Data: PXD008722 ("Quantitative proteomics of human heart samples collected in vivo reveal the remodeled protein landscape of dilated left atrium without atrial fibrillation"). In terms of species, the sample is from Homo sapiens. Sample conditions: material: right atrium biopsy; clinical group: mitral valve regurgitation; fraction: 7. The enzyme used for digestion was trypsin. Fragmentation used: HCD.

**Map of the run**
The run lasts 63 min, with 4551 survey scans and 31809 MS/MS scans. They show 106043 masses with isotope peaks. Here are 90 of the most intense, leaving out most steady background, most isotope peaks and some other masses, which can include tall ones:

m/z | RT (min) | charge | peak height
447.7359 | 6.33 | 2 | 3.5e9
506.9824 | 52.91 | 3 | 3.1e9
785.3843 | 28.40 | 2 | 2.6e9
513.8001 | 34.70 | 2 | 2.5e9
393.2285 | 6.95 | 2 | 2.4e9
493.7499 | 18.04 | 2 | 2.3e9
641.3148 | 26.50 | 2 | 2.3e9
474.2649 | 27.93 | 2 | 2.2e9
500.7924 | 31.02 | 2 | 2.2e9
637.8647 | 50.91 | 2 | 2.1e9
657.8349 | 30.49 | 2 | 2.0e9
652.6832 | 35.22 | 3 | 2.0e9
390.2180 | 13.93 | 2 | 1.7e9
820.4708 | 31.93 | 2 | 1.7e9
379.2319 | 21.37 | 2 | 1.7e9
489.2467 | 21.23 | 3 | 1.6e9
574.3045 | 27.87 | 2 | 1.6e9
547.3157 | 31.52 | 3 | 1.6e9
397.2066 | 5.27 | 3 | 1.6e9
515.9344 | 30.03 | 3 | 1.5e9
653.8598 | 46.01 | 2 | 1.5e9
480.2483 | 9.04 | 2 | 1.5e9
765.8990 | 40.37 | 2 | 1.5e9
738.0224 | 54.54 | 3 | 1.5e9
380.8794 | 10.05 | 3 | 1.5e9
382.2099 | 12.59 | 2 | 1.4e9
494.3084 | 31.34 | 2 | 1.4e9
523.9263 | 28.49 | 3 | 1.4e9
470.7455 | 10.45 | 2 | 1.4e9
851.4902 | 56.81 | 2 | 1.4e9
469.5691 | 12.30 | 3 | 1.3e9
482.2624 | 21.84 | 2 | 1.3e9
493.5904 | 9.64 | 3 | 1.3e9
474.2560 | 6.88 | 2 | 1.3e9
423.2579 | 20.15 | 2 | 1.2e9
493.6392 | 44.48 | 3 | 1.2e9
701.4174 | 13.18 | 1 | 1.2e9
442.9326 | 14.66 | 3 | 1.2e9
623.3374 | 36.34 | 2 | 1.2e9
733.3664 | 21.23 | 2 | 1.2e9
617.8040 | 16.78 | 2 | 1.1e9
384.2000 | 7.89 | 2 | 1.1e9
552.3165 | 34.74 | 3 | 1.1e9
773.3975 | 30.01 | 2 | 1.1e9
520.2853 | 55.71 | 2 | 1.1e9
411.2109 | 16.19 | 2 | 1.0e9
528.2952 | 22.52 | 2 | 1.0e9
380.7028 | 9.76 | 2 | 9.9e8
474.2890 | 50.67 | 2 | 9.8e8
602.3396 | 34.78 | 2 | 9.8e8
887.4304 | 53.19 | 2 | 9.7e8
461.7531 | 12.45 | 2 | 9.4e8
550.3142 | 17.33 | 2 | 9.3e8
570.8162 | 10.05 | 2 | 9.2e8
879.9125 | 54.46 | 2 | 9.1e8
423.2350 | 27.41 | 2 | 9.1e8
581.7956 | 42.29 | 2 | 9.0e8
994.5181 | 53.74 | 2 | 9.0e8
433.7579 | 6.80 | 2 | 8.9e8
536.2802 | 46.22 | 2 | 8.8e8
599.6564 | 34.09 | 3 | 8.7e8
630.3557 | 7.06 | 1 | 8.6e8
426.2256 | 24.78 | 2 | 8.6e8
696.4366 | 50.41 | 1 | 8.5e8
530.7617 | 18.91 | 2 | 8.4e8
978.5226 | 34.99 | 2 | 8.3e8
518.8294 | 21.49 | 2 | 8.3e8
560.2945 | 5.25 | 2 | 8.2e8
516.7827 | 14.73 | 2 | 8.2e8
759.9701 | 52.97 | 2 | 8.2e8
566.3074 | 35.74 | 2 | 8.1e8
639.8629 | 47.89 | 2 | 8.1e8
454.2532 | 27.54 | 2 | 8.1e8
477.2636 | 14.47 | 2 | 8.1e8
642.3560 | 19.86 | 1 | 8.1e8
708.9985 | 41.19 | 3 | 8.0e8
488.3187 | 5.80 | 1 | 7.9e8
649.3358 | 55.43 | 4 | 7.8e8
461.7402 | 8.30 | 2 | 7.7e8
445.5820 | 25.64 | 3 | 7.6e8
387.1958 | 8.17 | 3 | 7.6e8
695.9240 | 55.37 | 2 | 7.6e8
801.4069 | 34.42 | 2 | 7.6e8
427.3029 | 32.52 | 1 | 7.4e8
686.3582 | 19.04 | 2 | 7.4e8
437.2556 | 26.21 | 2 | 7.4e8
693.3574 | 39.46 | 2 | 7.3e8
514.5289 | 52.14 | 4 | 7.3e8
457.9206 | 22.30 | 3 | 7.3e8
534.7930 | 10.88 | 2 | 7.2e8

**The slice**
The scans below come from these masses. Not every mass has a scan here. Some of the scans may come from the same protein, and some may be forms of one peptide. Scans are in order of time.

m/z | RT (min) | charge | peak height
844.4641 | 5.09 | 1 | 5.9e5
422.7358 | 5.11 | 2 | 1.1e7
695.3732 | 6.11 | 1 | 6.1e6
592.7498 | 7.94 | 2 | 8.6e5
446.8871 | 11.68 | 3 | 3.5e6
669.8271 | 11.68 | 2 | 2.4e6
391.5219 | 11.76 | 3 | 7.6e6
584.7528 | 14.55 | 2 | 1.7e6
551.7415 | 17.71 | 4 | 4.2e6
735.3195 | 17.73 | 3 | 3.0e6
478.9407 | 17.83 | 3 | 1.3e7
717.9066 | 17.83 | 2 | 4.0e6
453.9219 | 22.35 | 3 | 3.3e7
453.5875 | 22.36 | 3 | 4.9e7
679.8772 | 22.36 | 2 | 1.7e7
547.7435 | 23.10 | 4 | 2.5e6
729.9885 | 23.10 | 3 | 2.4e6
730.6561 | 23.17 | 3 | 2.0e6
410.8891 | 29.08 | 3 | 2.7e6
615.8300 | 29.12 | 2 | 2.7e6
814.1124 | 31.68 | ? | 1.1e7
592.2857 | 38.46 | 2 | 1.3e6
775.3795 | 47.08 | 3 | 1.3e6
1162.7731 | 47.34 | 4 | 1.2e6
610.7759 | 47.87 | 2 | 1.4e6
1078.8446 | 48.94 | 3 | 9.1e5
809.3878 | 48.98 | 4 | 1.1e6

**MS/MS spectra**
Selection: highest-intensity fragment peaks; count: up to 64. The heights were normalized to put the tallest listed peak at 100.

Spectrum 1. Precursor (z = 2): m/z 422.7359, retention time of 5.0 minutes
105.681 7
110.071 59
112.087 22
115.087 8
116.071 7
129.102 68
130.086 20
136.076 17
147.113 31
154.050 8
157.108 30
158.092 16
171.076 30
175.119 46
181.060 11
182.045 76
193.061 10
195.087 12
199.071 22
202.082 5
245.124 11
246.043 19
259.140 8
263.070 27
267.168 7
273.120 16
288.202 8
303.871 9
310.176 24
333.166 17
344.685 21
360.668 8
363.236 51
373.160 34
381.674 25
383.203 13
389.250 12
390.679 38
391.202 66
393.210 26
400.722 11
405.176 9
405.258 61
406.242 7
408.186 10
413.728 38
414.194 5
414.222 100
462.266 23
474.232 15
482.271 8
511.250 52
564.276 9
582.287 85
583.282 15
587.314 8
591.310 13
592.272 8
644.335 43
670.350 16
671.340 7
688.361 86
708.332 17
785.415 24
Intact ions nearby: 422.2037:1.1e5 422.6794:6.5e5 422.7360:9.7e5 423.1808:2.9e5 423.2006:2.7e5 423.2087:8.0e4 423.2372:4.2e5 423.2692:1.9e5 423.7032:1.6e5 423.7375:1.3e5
Proposed peptides:
  RPEVTSR | almost certain
Source protein: Proline-rich basic protein 1 (PROB1, E7EW31)
Assignments: {"414.222": "parent-NH3++", "688.361": "y_6", "175.119": "y_1", "413.728": "parent-H2O++", "157.108": "y_1-H2O", "462.266": "y_4", "112.087": "imm R-NH3", "344.685": "y_6++", "670.350": "b_6", "158.092": "y_1-NH3", "591.310": "y_5", "383.203": "b_3", "245.124": "y_2-NH3", "482.271": "b_4", "671.340": "y_6-NH3"}

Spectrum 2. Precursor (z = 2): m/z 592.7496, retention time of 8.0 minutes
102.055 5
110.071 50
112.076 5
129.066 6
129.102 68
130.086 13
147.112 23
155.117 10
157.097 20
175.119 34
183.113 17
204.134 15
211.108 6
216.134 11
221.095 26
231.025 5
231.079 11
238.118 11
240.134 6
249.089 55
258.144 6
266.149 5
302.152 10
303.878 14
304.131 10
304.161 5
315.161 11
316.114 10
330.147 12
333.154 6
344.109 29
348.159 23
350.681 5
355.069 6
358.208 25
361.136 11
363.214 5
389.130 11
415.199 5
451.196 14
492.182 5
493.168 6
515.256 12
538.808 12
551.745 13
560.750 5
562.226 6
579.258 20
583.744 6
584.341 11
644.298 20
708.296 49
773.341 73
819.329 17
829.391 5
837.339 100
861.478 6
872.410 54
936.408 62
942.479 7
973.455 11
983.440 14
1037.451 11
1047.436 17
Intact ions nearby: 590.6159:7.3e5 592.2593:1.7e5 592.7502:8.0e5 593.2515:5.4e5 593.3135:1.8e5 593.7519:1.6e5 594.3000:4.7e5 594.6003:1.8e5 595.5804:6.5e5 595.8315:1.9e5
Proposed peptides:
  M[+15.9949]TVEEQM[+15.9949]ER | almost certain
Source protein: Pleckstrin homology domain-containing family A member 5 (PLEKHA5, Q9HAU0)
Assignments: {"837.339": "y_6", "773.341": "y_6-CH4SO", "936.408": "y_7", "249.089": "b_2", "872.410": "y_7-CH4SO", "708.296": "y_5", "175.119": "y_1", "221.095": "a_2", "348.159": "b_3", "644.298": "y_5-CH4SO", "579.258": "y_4", "819.329": "y_6-H2O", "451.196": "y_3", "515.256": "y_4-CH4SO", "330.147": "b_3-H2O", "231.079": "b_2-H2O", "1037.451": "y_8", "973.455": "y_8-CH4SO", "583.744": "parent-H2O++", "562.226": "y_4-NH3", "560.750": "parent-CH4SO++", "102.055": "imm E", "304.161": "y_2"}

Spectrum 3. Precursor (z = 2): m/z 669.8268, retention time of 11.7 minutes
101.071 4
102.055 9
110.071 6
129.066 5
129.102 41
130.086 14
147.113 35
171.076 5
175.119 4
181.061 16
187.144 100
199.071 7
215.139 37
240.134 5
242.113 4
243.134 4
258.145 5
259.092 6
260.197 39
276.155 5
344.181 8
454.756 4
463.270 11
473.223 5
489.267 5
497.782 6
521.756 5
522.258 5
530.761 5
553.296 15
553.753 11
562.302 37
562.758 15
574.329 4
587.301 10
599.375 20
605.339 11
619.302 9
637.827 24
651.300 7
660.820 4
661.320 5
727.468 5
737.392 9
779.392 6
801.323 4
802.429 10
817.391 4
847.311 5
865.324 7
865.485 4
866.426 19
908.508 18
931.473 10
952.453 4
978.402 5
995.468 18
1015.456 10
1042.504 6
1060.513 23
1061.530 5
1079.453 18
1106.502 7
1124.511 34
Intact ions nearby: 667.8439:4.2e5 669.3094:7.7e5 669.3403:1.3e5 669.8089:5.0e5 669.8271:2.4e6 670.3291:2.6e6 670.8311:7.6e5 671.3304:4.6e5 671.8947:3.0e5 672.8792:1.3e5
Proposed peptides:
  TLEESKEM[+15.9949]DIK | almost certain
Source protein: E3 ubiquitin-protein ligase HUWE1 (HUWE1, Q7Z6Z7)
Assignments: {"187.144": "a_2", "129.102": "y_1-H2O", "260.197": "y_2", "215.139": "b_2", "147.113": "y_1", "1124.511": "y_9", "637.827": "parent-CH4SO++", "1060.513": "y_9-CH4SO", "866.426": "y_7", "995.468": "y_8", "1079.453": "b_9", "562.758": "y_9++", "130.086": "y_1-NH3", "553.753": "y_9-H2O++", "1015.456": "b_9-CH4SO", "931.473": "y_8-CH4SO", "802.429": "y_7-CH4SO", "587.301": "y_5-CH4SO", "619.302": "y_10++", "102.055": "imm E", "344.181": "b_3", "1106.502": "y_9-H2O", "651.300": "y_5", "259.092": "int(EE)", "779.392": "y_6", "258.145": "int(KE)", "473.223": "b_4", "522.258": "y_4", "530.761": "y_9-CH4SO++", "240.134": "int(KE-H2O)", "661.320": "parent-H2O++ iso1", "243.134": "int(LE)", "660.820": "parent-H2O++", "817.391": "b_7"}

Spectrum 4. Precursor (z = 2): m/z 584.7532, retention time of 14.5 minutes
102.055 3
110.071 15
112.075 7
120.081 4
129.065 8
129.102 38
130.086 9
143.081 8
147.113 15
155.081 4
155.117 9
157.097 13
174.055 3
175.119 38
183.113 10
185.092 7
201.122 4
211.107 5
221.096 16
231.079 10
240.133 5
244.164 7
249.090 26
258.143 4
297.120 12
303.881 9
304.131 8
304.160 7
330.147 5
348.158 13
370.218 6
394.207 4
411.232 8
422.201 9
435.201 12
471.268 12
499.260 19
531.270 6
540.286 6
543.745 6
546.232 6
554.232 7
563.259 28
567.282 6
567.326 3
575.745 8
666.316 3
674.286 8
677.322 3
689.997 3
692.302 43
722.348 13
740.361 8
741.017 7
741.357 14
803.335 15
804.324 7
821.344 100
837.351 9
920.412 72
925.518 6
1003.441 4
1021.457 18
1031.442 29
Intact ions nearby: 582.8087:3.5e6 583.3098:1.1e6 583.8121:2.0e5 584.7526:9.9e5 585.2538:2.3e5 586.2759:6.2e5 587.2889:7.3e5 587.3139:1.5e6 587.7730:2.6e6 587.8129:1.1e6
Relative to scan 2, the neutral mass is about 15.99 Da lighter. Recurring here: scan 2's b_2, b_3, y_1 and y_2. Moved by the same mass: scan 2's y_3 to 435.201, y_4 to 563.259, y_5 to 692.302, y_6 to 821.344, y_7 to 920.412.
Proposed peptides:
  M[+15.9949]TVEEQMER | almost certain
Source protein: Pleckstrin homology domain-containing family A member 5 (PLEKHA5, Q9HAU0)
Assignments: {"821.344": "y_6", "920.412": "y_7", "692.302": "y_5", "175.119": "y_1", "563.259": "y_4", "249.090": "b_2", "1021.457": "y_8", "221.096": "a_2", "803.335": "y_6-H2O", "348.158": "b_3", "435.201": "y_3", "183.113": "int(TV-H2O)", "231.079": "b_2-H2O", "575.745": "parent-H2O++", "674.286": "y_5-H2O", "304.160": "y_2", "185.092": "b_2-CH4SO", "804.324": "y_6-NH3", "546.232": "y_4-NH3", "330.147": "b_3-H2O", "201.122": "int(TV)", "1003.441": "y_8-H2O", "102.055": "imm E"}

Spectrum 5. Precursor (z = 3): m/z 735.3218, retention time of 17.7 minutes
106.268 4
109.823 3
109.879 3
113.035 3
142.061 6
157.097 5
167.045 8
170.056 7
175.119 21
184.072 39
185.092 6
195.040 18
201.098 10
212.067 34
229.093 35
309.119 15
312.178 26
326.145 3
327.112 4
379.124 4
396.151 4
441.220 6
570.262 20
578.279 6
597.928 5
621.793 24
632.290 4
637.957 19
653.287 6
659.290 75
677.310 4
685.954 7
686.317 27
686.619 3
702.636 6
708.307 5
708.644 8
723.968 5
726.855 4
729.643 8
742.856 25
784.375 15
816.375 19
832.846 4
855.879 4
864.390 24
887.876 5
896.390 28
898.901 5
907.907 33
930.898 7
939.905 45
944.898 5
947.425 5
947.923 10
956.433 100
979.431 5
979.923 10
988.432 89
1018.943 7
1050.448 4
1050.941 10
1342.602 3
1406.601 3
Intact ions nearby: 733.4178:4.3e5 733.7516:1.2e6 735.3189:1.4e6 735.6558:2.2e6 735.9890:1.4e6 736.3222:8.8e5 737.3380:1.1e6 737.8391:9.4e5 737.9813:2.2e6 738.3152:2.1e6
Proposed peptides:
  NNPSC[+57.0215]M[+15.9949]LESSNRLDEEHR | almost certain
Source protein: Dystrobrevin alpha (DTNA, Q9Y4J8)
Assignments: {"956.433": "y_16-CH4SO++", "988.432": "y_16++", "659.290": "y_16+++", "939.905": "y_15++", "229.093": "b_2", "212.067": "b_2-NH3", "907.907": "y_15-CH4SO++", "896.390": "y_14++", "686.317": "y_11++", "312.178": "y_2", "742.856": "y_12++", "864.390": "y_14-CH4SO++", "621.793": "y_10++", "175.119": "y_1", "570.262": "y_4", "816.375": "y_13++", "309.119": "b_3-NH3", "784.375": "y_13-CH4SO++", "201.098": "a_2", "979.923": "y_16-NH3++", "729.643": "parent-NH3+++", "930.898": "y_15-H2O++", "185.092": "int(PS)", "441.220": "y_3", "578.279": "y_9++", "157.097": "int(PS-CO)", "979.431": "y_16-H2O++", "887.876": "y_14-NH3++", "677.310": "y_11-H2O++", "396.151": "b_4-NH3", "326.145": "b_3"}

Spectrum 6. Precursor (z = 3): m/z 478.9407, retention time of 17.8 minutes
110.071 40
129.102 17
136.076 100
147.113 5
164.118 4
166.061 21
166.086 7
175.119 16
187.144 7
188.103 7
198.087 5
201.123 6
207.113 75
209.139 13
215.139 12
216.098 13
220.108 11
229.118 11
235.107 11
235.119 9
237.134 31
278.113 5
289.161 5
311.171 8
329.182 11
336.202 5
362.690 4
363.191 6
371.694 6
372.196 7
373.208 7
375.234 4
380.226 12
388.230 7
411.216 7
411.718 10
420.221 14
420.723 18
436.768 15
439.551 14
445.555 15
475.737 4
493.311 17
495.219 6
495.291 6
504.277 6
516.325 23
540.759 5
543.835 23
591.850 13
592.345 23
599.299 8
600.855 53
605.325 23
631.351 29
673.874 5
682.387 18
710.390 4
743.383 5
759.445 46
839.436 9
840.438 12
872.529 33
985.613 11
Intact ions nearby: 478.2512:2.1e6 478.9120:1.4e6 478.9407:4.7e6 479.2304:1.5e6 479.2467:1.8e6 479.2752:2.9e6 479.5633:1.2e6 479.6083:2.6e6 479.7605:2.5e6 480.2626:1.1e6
Proposed peptides:
  AYNTLIKDKVNR | almost certain
Source protein: Carnitine O-acetyltransferase (CRAT, P43155)
Assignments: {"136.076": "imm Y", "207.113": "a_2", "600.855": "y_10++", "759.445": "y_6", "872.529": "y_7", "631.351": "y_5", "592.345": "y_10-NH3++", "516.325": "y_4", "543.835": "y_9++", "682.387": "y_11++", "493.311": "y_8++", "175.119": "y_1", "436.768": "y_7++", "216.098": "int(NT)", "591.850": "y_10-H2O++", "380.226": "y_6++", "215.139": "int(TL)", "985.613": "y_8", "235.107": "b_2", "329.182": "int(NTL)", "311.171": "int(NTL-H2O)", "388.230": "y_3", "187.144": "int(TL-CO)", "188.103": "int(NT-CO)", "278.113": "int(YN)", "289.161": "y_2", "673.874": "y_11-NH3++", "198.087": "int(NT-H2O)"}

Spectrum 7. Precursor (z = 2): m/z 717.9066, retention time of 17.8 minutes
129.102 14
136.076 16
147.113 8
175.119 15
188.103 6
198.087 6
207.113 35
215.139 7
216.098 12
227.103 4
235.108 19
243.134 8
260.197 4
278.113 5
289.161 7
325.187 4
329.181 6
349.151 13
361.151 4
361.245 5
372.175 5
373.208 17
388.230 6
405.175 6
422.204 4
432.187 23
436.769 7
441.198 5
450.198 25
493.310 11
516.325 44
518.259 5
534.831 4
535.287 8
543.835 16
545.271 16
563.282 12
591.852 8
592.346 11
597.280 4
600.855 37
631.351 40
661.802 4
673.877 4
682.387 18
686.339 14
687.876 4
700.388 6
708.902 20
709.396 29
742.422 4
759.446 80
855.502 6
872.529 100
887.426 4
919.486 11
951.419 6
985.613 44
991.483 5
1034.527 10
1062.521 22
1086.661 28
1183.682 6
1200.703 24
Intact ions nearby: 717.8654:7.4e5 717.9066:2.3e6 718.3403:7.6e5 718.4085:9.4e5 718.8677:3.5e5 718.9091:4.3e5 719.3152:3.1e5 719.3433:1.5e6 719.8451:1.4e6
The same neutral mass as scan 6, in a different charge state and at about the same time. Shared peaks include scan 6's y_6, y_7, y_7++, y_8, y_8++, y_9++, y_10++ and y_11++.
Proposed peptides:
  AYNTLIKDKVNR | almost certain
Source protein: Carnitine O-acetyltransferase (CRAT, P43155)
Assignments: {"872.529": "y_7", "759.446": "y_6", "516.325": "y_4", "985.613": "y_8", "631.351": "y_5", "600.855": "y_10++", "207.113": "a_2", "709.396": "parent-NH3++", "1086.661": "y_9", "450.198": "b_4", "1200.703": "y_10", "432.187": "b_4-H2O", "708.902": "parent-H2O++", "235.108": "b_2", "682.387": "y_11++", "545.271": "b_5-H2O", "136.076": "imm Y", "543.835": "y_9++", "175.119": "y_1", "349.151": "b_3", "216.098": "int(NT)", "563.282": "b_5", "592.346": "y_10-NH3++", "493.310": "y_8++", "919.486": "b_8", "591.852": "y_10-H2O++", "535.287": "a_5", "215.139": "int(TL)", "289.161": "y_2", "436.769": "y_7++", "388.230": "y_3", "855.502": "y_7-NH3", "198.087": "int(NT-H2O)", "329.181": "int(NTL)", "1183.682": "y_10-NH3", "188.103": "int(NT-CO)", "278.113": "int(YN)", "673.877": "y_11-NH3++", "534.831": "y_9-H2O++", "742.422": "y_6-NH3", "422.204": "a_4"}

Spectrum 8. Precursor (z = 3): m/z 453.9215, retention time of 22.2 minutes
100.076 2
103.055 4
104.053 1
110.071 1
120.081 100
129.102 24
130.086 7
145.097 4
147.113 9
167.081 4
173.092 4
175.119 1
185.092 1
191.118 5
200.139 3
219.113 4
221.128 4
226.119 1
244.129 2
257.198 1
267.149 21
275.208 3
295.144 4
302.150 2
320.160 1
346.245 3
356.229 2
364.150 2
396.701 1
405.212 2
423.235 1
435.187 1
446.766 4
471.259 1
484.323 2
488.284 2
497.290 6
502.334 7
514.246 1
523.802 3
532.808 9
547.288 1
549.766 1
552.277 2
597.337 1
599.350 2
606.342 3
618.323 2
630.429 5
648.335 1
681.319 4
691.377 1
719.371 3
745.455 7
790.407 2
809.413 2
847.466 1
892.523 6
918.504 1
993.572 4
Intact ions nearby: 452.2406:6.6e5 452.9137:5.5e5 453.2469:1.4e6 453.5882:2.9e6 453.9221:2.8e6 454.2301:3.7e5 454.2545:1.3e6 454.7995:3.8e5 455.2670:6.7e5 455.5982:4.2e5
Proposed peptides:
  FFATFDKGVAKK via the M+1 peak | almost certain
Source protein: Calsequestrin-2 (CASQ2, O14958)
Assignments: {"120.081": "imm F", "129.102": "y_1-H2O", "267.149": "a_2", "532.808": "y_10++", "147.113": "y_1", "130.086": "y_1-NH3", "502.334": "y_5", "745.455": "y_7", "892.523": "y_8", "497.290": "y_9++", "630.429": "y_6", "191.118": "int(FA-CO)", "446.766": "y_8++", "145.097": "int(AT-CO)", "295.144": "b_2", "173.092": "int(AT)", "993.572": "y_9", "219.113": "int(FA)", "606.342": "y_11++", "200.139": "int(AK)", "523.802": "y_10-H2O++", "346.245": "y_3", "275.208": "y_2", "302.150": "int(FAT-H2O)", "244.129": "int(DK)", "488.284": "y_9-H2O++", "364.150": "int(TFD)", "356.229": "int(KGVA)", "320.160": "int(FAT)", "597.337": "y_11-H2O++", "257.198": "y_2-H2O", "435.187": "int(ATFD)"}

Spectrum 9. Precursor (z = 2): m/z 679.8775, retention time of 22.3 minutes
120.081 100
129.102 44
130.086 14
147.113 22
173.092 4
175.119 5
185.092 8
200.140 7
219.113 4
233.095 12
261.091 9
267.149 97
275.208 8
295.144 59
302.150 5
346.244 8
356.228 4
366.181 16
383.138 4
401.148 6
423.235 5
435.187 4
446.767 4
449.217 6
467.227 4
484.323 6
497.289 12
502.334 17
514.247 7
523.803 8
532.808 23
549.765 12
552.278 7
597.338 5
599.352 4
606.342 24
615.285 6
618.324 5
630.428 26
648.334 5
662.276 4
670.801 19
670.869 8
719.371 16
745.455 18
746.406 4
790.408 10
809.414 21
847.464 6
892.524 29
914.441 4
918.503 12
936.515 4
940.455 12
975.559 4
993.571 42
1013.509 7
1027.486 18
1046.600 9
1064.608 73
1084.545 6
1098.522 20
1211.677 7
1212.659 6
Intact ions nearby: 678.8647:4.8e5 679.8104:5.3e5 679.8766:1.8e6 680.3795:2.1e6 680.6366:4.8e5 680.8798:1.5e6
Proposed peptides:
  FFATFDKGVAKK | almost certain
Source protein: Calsequestrin-2 (CASQ2, O14958)
Assignments: {"120.081": "imm F", "267.149": "a_2", "1064.608": "y_10", "295.144": "b_2", "129.102": "y_1-H2O", "993.571": "y_9", "892.524": "y_8", "630.428": "y_6", "606.342": "y_11++", "532.808": "y_10++", "147.113": "y_1", "745.455": "y_7", "502.334": "y_5", "366.181": "b_3", "130.086": "y_1-NH3", "497.289": "y_9++", "1046.600": "y_10-H2O", "275.208": "y_2", "346.244": "y_3", "670.869": "parent-H2O++", "523.803": "y_10-H2O++", "1211.677": "y_11", "1013.509": "b_9", "200.140": "int(AK)", "1084.545": "b_10", "449.217": "b_4-H2O", "597.338": "y_11-H2O++", "446.767": "y_8++", "914.441": "b_8", "219.113": "int(FA)", "173.092": "int(AT)", "467.227": "b_4", "975.559": "y_9-H2O", "356.228": "int(KGVA)", "435.187": "int(ATFD)"}
Probably co-isolated: EMASMKEEFTR (2+, m/z 679.81): y_1 175.119, b_2 261.091, y_3 423.235, y_4 552.278, y_6 809.414, y_7 940.455, y_8 1027.486, y_9 1098.522

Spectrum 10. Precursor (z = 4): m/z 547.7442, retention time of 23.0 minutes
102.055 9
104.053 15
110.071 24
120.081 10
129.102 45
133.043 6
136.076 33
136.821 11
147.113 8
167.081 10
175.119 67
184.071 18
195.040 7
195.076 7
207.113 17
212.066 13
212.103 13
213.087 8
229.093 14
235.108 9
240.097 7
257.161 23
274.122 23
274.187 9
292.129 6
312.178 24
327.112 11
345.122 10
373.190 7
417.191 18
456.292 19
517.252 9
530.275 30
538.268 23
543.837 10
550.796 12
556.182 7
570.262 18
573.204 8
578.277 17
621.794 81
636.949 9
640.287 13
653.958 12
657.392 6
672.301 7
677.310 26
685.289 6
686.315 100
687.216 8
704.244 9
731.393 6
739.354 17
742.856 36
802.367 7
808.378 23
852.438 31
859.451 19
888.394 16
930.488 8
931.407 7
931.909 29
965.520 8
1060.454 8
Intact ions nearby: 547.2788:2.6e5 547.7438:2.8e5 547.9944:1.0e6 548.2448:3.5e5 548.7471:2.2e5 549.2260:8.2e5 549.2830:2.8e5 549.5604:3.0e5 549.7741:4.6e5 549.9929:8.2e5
Relative to scan 5, this peptide measures about 16.00 Da lighter. The peaks in common include that scan's b_2, y_1, y_2, y_4, y_9++, y_10++, y_11++ and y_12++. Moved by the same mass, divided by the ion's charge: that scan's y_13++ to 808.378, y_14++ to 888.394, y_15++ to 931.909, y_16+++ to 653.958.
Proposed peptides:
  NNPSC[+57.0215]MLESSNRLDEEHR | almost certain
Source protein: Dystrobrevin alpha (DTNA, Q9Y4J8)
Assignments: {"686.315": "y_11++", "621.794": "y_10++", "175.119": "y_1", "742.856": "y_12++", "931.909": "y_15++", "677.310": "y_11-H2O++", "110.071": "imm H", "312.178": "y_2", "808.378": "y_13++", "570.262": "y_4", "578.277": "y_9++", "888.394": "y_14++", "104.053": "imm M", "229.093": "b_2", "212.103": "int(NP)", "212.066": "b_2-NH3", "653.958": "y_16+++", "327.112": "int(PSC[+57.0215]-H2O)", "345.122": "int(PSC[+57.0215])", "102.055": "imm E", "704.244": "b_6", "573.204": "b_5", "687.216": "b_6-NH3", "556.182": "b_5-NH3", "133.043": "imm C(cam)", "685.289": "y_5"}

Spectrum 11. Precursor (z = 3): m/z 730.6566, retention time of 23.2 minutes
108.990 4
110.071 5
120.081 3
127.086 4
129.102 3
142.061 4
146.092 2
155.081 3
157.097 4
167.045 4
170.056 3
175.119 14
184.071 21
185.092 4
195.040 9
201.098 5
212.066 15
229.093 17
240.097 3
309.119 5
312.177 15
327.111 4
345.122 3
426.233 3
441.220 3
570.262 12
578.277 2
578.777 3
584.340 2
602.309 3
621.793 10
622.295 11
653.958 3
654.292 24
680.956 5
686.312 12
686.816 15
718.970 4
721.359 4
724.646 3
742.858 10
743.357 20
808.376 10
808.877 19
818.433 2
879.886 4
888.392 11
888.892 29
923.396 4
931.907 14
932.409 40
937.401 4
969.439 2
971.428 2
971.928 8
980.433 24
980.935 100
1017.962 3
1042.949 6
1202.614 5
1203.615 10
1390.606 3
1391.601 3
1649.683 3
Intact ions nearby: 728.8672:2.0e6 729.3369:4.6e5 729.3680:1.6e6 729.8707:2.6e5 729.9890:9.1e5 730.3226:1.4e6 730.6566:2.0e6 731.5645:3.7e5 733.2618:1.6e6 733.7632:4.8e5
Proposed peptides:
  NNPSC[+57.0215]MLESSNRLDEEHR via the M+2 peak | almost certain
Source protein: Dystrobrevin alpha (DTNA, Q9Y4J8)
Assignments: {"980.935": "y_16++ iso1", "932.409": "y_15++ iso1", "888.892": "y_14++ iso1", "654.292": "y_16+++ iso1", "980.433": "y_16++", "743.357": "y_12++ iso1", "808.877": "y_13++ iso1", "229.093": "b_2", "212.066": "b_2-NH3", "686.816": "y_11++ iso1", "312.177": "y_2", "931.907": "y_15++", "175.119": "y_1", "686.312": "y_11++", "570.262": "y_4", "888.392": "y_14++", "622.295": "y_10++ iso1", "808.376": "y_13++", "742.858": "y_12++", "621.793": "y_10++", "971.928": "y_16-NH3++", "309.119": "b_3-NH3", "110.071": "imm H", "201.098": "a_2", "923.396": "y_15-NH3++", "879.886": "y_14-NH3++", "327.111": "int(PSC[+57.0215]-H2O)", "441.220": "y_3", "653.958": "y_16+++", "345.122": "int(PSC[+57.0215])", "578.777": "y_9++ iso1", "578.277": "y_9++", "971.428": "y_16-H2O++"}

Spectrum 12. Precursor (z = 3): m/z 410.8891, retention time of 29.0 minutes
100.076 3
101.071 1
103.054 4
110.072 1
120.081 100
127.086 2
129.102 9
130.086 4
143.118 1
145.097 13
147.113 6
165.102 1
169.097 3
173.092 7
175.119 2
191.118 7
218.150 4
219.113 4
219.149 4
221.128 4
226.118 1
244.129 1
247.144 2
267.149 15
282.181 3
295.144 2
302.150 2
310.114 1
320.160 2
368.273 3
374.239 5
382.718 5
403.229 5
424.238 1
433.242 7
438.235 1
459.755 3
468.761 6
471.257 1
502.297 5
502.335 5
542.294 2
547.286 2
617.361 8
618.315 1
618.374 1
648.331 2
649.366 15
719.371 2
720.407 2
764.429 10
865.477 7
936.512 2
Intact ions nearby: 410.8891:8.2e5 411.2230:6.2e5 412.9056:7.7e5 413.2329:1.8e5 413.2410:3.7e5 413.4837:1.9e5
Relative to scan 9, the neutral mass is about 128.09 Da lighter. The peaks in common include that scan's b_2 and y_1. Shifted by that mass: scan 9's y_3 to 218.150 (y_2 here), y_5 to 374.239 (y_4 here), y_6 to 502.335 (y_5 here), y_7 to 617.361 (y_6 here), y_8 to 764.429 (y_7 here).
Proposed peptides:
  FFATFDKGVAK | almost certain
Source protein: Calsequestrin-2 (CASQ2, O14958)
Assignments: {"120.081": "imm F", "267.149": "a_2", "145.097": "int(AT-CO)", "764.429": "y_7", "129.102": "y_1-H2O", "617.361": "y_6", "173.092": "int(AT)", "433.242": "y_8++", "191.118": "int(FA-CO)", "865.477": "y_8", "468.761": "y_9++", "147.113": "y_1", "382.718": "y_7++", "502.335": "y_5", "374.239": "y_4", "219.113": "int(FA)", "130.086": "y_1-NH3", "218.150": "y_2", "459.755": "y_9-H2O++", "295.144": "b_2", "302.150": "int(FAT-H2O)", "936.512": "y_9", "542.294": "y_10++", "320.160": "int(FAT)", "244.129": "int(DK)", "424.238": "y_8-H2O++"}

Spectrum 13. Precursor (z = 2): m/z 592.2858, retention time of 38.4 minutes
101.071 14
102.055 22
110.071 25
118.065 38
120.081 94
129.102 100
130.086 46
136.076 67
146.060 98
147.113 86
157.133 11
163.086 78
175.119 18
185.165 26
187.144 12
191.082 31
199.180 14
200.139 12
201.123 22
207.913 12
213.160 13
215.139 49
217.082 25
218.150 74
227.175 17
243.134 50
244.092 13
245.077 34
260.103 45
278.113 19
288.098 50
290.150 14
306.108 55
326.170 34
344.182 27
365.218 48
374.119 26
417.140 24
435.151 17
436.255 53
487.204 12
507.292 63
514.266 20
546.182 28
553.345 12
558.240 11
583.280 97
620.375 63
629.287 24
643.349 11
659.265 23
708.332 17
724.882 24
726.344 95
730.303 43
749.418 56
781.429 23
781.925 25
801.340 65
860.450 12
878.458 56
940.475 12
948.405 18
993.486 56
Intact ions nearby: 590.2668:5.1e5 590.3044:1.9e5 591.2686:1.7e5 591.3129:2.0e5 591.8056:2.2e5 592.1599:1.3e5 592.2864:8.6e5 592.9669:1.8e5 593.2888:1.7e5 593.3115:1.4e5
Proposed peptides:
  W[+3.9949]DEELAAFAK | highly likely
Source protein: Peptidase inhibitor 16 (PI16, Q6UXB8)
Assignments: {"129.102": "y_1-H2O", "583.280": "parent-H2O++", "120.081": "imm F", "147.113": "y_1", "163.086": "a_1", "218.150": "y_2", "801.340": "b_7-H2O", "507.292": "y_5", "620.375": "y_6", "878.458": "y_8", "993.486": "y_9", "749.418": "y_7", "306.108": "b_2", "436.255": "y_4", "288.098": "b_2-H2O", "243.134": "int(EL)", "215.139": "int(EL-CO)", "365.218": "y_3", "130.086": "y_1-NH3", "730.303": "b_6-H2O", "245.077": "int(DE)", "546.182": "b_4-H2O", "374.119": "int(DEE)", "217.082": "int(DE-CO)", "417.140": "b_3-H2O", "659.265": "b_5-H2O", "201.123": "y_2-NH3", "102.055": "imm E", "278.113": "a_2", "948.405": "b_8-H2O", "435.151": "b_3", "290.150": "int(AAF)", "200.139": "y_2-H2O", "860.450": "y_8-H2O", "487.204": "int(DEEL)"}

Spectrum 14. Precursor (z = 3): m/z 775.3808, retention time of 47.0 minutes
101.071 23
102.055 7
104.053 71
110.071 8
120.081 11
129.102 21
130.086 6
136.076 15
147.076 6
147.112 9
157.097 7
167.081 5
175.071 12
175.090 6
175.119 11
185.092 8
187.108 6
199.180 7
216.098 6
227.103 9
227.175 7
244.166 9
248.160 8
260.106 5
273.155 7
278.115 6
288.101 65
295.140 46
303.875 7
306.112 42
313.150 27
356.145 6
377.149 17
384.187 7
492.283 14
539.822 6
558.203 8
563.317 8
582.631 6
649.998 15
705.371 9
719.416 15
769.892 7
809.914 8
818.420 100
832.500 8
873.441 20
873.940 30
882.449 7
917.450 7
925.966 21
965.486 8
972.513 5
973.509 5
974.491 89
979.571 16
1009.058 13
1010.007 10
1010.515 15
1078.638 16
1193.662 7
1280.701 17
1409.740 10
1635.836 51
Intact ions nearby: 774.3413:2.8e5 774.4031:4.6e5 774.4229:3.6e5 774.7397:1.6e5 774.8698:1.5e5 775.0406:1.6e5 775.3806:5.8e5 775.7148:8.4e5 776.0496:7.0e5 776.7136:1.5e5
Proposed peptides:
  SSMAPSQPEESDVFLRAPFTK | almost certain
Source protein: Uncharacterized protein FLJ45252 (Q6ZSR9)
Assignments: {"818.420": "y_14++", "974.491": "y_17++", "104.053": "imm M", "288.101": "b_3-H2O", "1635.836": "y_14", "295.140": "int(PSQ-H2O)", "306.112": "b_3", "873.940": "y_15-NH3++", "313.150": "int(PSQ)", "101.071": "imm Q", "925.966": "y_16++", "129.102": "y_1-H2O", "873.441": "y_15-H2O++", "1280.701": "y_11", "377.149": "b_4", "1078.638": "y_9", "979.571": "y_8", "1010.515": "y_18++ iso1", "719.416": "y_6", "492.283": "y_4", "175.071": "b_2", "120.081": "imm F", "1409.740": "y_12", "1010.007": "y_18++", "147.112": "y_1", "705.371": "y_12++", "227.103": "int(PE)", "965.486": "y_17-H2O++", "832.500": "y_7", "248.160": "y_2", "558.203": "int(PEESD)", "563.317": "y_5", "809.914": "y_14-NH3++", "185.092": "int(PS)", "769.892": "y_13++", "157.097": "int(PS-CO)", "882.449": "y_15++", "384.187": "int(APSQ)", "273.155": "y_5-H2O++", "102.055": "imm E", "1193.662": "y_10", "917.450": "y_16-NH3++", "130.086": "y_1-NH3", "539.822": "y_9++", "356.145": "int(PEE)", "147.076": "a_2", "216.098": "int(SQ)", "278.115": "a_3", "167.081": "int(PS-H2O)"}

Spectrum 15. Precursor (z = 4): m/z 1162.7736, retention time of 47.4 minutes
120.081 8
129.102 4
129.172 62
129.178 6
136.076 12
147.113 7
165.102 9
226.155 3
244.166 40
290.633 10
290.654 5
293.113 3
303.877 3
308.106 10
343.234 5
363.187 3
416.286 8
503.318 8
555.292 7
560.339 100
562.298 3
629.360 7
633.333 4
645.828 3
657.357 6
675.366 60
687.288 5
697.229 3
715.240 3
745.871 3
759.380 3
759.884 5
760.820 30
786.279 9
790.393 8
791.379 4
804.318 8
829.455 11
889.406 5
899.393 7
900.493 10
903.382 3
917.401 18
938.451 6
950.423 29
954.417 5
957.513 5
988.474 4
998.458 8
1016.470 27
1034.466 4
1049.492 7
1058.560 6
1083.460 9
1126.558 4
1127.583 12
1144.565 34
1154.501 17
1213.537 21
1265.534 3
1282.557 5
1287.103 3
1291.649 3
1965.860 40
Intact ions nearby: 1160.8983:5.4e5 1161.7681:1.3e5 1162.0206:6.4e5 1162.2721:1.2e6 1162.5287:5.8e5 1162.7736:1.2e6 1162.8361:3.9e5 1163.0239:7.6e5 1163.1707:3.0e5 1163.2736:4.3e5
Proposed peptides: no confident match

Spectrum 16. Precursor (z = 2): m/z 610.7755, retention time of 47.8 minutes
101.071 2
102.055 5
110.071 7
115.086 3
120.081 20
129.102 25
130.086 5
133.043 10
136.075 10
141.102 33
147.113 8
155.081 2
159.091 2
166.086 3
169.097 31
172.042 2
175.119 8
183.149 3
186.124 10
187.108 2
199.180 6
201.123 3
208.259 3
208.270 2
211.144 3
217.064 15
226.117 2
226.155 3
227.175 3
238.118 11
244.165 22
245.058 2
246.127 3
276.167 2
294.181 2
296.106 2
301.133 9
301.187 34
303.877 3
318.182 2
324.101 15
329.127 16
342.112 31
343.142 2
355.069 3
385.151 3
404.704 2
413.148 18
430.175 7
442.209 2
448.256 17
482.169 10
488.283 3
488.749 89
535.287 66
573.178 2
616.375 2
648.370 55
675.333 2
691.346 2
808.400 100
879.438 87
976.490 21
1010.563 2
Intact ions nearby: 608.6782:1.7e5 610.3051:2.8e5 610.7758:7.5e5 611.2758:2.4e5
Proposed peptides:
  C[+39.9949]TPAC[+57.0215]ISFGPK | more likely than not
Source protein: Heat shock 70 kDa protein 4 (HSPA4, P34932), if the peptide is right
Assignments: {"808.400": "y_7", "488.749": "y_9++", "879.438": "y_8", "535.287": "y_5", "648.370": "y_6", "301.187": "y_3", "141.102": "int(PA-CO)", "169.097": "int(PA)", "342.112": "b_3", "129.102": "y_1-H2O", "244.165": "y_2", "976.490": "y_9", "120.081": "imm F", "413.148": "b_4", "448.256": "y_4", "329.127": "int(PAC[+57.0215])", "324.101": "b_3-H2O", "217.064": "a_2", "133.043": "imm C(cam)", "147.113": "y_1", "430.175": "int(TPAC[+57.0215])", "130.086": "y_1-NH3", "226.155": "y_2-H2O", "385.151": "a_4", "201.123": "int(IS)", "404.704": "y_7++", "155.081": "int(GP)", "573.178": "b_5", "245.058": "b_2", "442.209": "int(PAC[+57.0215]I)"}

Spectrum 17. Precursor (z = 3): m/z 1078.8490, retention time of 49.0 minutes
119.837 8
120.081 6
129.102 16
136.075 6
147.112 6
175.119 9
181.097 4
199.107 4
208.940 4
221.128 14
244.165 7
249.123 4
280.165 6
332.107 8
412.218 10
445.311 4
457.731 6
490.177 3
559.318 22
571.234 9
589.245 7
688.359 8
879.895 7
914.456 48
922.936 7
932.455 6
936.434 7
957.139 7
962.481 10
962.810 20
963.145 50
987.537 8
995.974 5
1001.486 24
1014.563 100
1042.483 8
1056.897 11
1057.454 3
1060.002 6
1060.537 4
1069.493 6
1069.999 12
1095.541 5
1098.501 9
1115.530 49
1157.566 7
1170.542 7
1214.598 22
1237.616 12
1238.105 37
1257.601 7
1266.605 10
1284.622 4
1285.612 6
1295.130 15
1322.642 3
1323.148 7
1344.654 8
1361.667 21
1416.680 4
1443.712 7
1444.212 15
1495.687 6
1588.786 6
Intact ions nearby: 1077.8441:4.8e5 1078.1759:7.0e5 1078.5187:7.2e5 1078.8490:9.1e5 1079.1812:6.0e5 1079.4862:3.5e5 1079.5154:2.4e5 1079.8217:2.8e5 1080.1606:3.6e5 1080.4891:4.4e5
Proposed peptides:
  ASDESVLSMHKVC[+57.0215]EAGGLFVNSPEEPSLSR via the M+2 peak | highly likely
Source protein: Bifunctional epoxide hydrolase 2 (EPHX2, P34913)
Assignments: {"1115.530": "y_10", "914.456": "y_8", "1001.486": "y_9", "559.318": "y_5", "1214.598": "y_11", "1361.667": "y_12", "1266.605": "b_12-H2O", "571.234": "b_6-H2O", "175.119": "y_1", "1098.501": "y_10-NH3", "688.359": "y_6", "332.107": "int(SDE)", "936.434": "b_18++", "589.245": "b_6", "1323.148": "y_24++ iso1", "879.895": "b_17++", "120.081": "imm F", "1588.786": "y_15", "457.731": "y_8++", "280.165": "y_5++", "1284.622": "b_12", "1057.454": "b_10", "490.177": "b_5", "1322.642": "y_24++"}

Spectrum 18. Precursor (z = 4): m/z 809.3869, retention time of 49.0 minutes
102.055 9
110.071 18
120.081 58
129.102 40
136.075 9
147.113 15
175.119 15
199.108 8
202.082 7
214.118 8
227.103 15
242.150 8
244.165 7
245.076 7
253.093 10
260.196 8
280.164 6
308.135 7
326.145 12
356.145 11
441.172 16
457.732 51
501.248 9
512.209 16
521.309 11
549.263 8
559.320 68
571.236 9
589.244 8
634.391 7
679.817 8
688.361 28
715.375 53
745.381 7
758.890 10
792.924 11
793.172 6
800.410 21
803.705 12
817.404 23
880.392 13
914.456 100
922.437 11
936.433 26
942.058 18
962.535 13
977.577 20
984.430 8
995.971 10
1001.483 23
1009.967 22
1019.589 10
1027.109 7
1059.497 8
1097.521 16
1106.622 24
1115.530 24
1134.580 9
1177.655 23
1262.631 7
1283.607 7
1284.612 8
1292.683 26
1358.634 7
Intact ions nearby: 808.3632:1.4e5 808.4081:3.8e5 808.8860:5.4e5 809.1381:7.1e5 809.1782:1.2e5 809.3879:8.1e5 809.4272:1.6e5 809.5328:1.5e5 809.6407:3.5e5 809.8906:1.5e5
Proposed peptides:
  ASDESVLSMHKVC[+57.0215]EAGGLFVNSPEEPSLSR via the M+2 peak | highly likely
Source protein: Bifunctional epoxide hydrolase 2 (EPHX2, P34913)
Assignments: {"914.456": "y_8", "559.320": "y_5", "120.081": "imm F", "457.732": "y_8++", "688.361": "y_6", "936.433": "b_18++", "1115.530": "y_10", "1001.483": "y_9", "817.404": "y_7", "1009.967": "b_19++", "110.071": "imm H", "1097.521": "y_10-H2O", "227.103": "int(PE)", "175.119": "y_1", "356.145": "int(PEE)", "571.236": "b_6-H2O", "501.248": "y_9++", "102.055": "imm E", "199.108": "int(PE-CO)", "549.263": "y_10-H2O++", "1284.612": "b_12", "1059.497": "b_20++", "589.244": "b_6", "214.118": "int(VN)", "245.076": "int(DE)", "202.082": "int(NS)", "280.164": "y_5++"}

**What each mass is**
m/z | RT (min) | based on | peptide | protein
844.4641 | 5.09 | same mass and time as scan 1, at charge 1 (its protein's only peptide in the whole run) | RPEVTSR | PROB1 (rests on one peptide)
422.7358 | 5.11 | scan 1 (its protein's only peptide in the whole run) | RPEVTSR | PROB1 (rests on one peptide)
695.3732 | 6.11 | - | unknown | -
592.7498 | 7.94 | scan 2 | M[+15.9949]TVEEQM[+15.9949]ER | PLEKHA5
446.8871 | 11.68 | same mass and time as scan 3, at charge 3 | TLEESKEM[+15.9949]DIK | HUWE1
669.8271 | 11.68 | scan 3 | TLEESKEM[+15.9949]DIK | HUWE1
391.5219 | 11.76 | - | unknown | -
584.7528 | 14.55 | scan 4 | M[+15.9949]TVEEQMER | PLEKHA5
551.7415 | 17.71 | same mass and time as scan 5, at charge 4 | NNPSC[+57.0215]M[+15.9949]LESSNRLDEEHR | DTNA
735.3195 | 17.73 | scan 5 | NNPSC[+57.0215]M[+15.9949]LESSNRLDEEHR | DTNA
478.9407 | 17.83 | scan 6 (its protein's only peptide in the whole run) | AYNTLIKDKVNR | CRAT (rests on one peptide)
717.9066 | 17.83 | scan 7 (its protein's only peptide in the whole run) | AYNTLIKDKVNR | CRAT (rests on one peptide)
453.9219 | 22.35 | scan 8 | FFATFDKGVAKK via the M+1 peak | CASQ2
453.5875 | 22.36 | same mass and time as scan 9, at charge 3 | FFATFDKGVAKK | CASQ2
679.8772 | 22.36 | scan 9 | FFATFDKGVAKK | CASQ2
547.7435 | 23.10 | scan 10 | NNPSC[+57.0215]MLESSNRLDEEHR | DTNA
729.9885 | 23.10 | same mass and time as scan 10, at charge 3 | NNPSC[+57.0215]MLESSNRLDEEHR | DTNA
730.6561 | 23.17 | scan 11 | NNPSC[+57.0215]MLESSNRLDEEHR via the M+2 peak | DTNA
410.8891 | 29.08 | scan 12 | FFATFDKGVAK | CASQ2
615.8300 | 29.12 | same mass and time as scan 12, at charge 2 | FFATFDKGVAK | CASQ2
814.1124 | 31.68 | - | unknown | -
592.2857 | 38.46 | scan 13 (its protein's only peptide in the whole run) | W[+3.9949]DEELAAFAK | PI16 (rests on one peptide)
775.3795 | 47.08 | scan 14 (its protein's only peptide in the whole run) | SSMAPSQPEESDVFLRAPFTK | Uncharacterized protein FLJ45252 (Q6ZSR9) (rests on one peptide)
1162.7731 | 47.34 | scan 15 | unknown | -
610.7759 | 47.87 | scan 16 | C[+39.9949]TPAC[+57.0215]ISFGPK (uncertain) | HSPA4, if the peptide is right
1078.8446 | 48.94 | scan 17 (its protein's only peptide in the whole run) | ASDESVLSMHKVC[+57.0215]EAGGLFVNSPEEPSLSR via the M+2 peak | EPHX2 (rests on one peptide)
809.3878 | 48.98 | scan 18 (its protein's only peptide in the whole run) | ASDESVLSMHKVC[+57.0215]EAGGLFVNSPEEPSLSR via the M+2 peak | EPHX2 (rests on one peptide)

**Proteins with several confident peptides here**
- Scans 8, 9 and 12: 2 peptides of Calsequestrin-2 (CASQ2, O14958). These scans cover residues 195-206 of its 399 residues.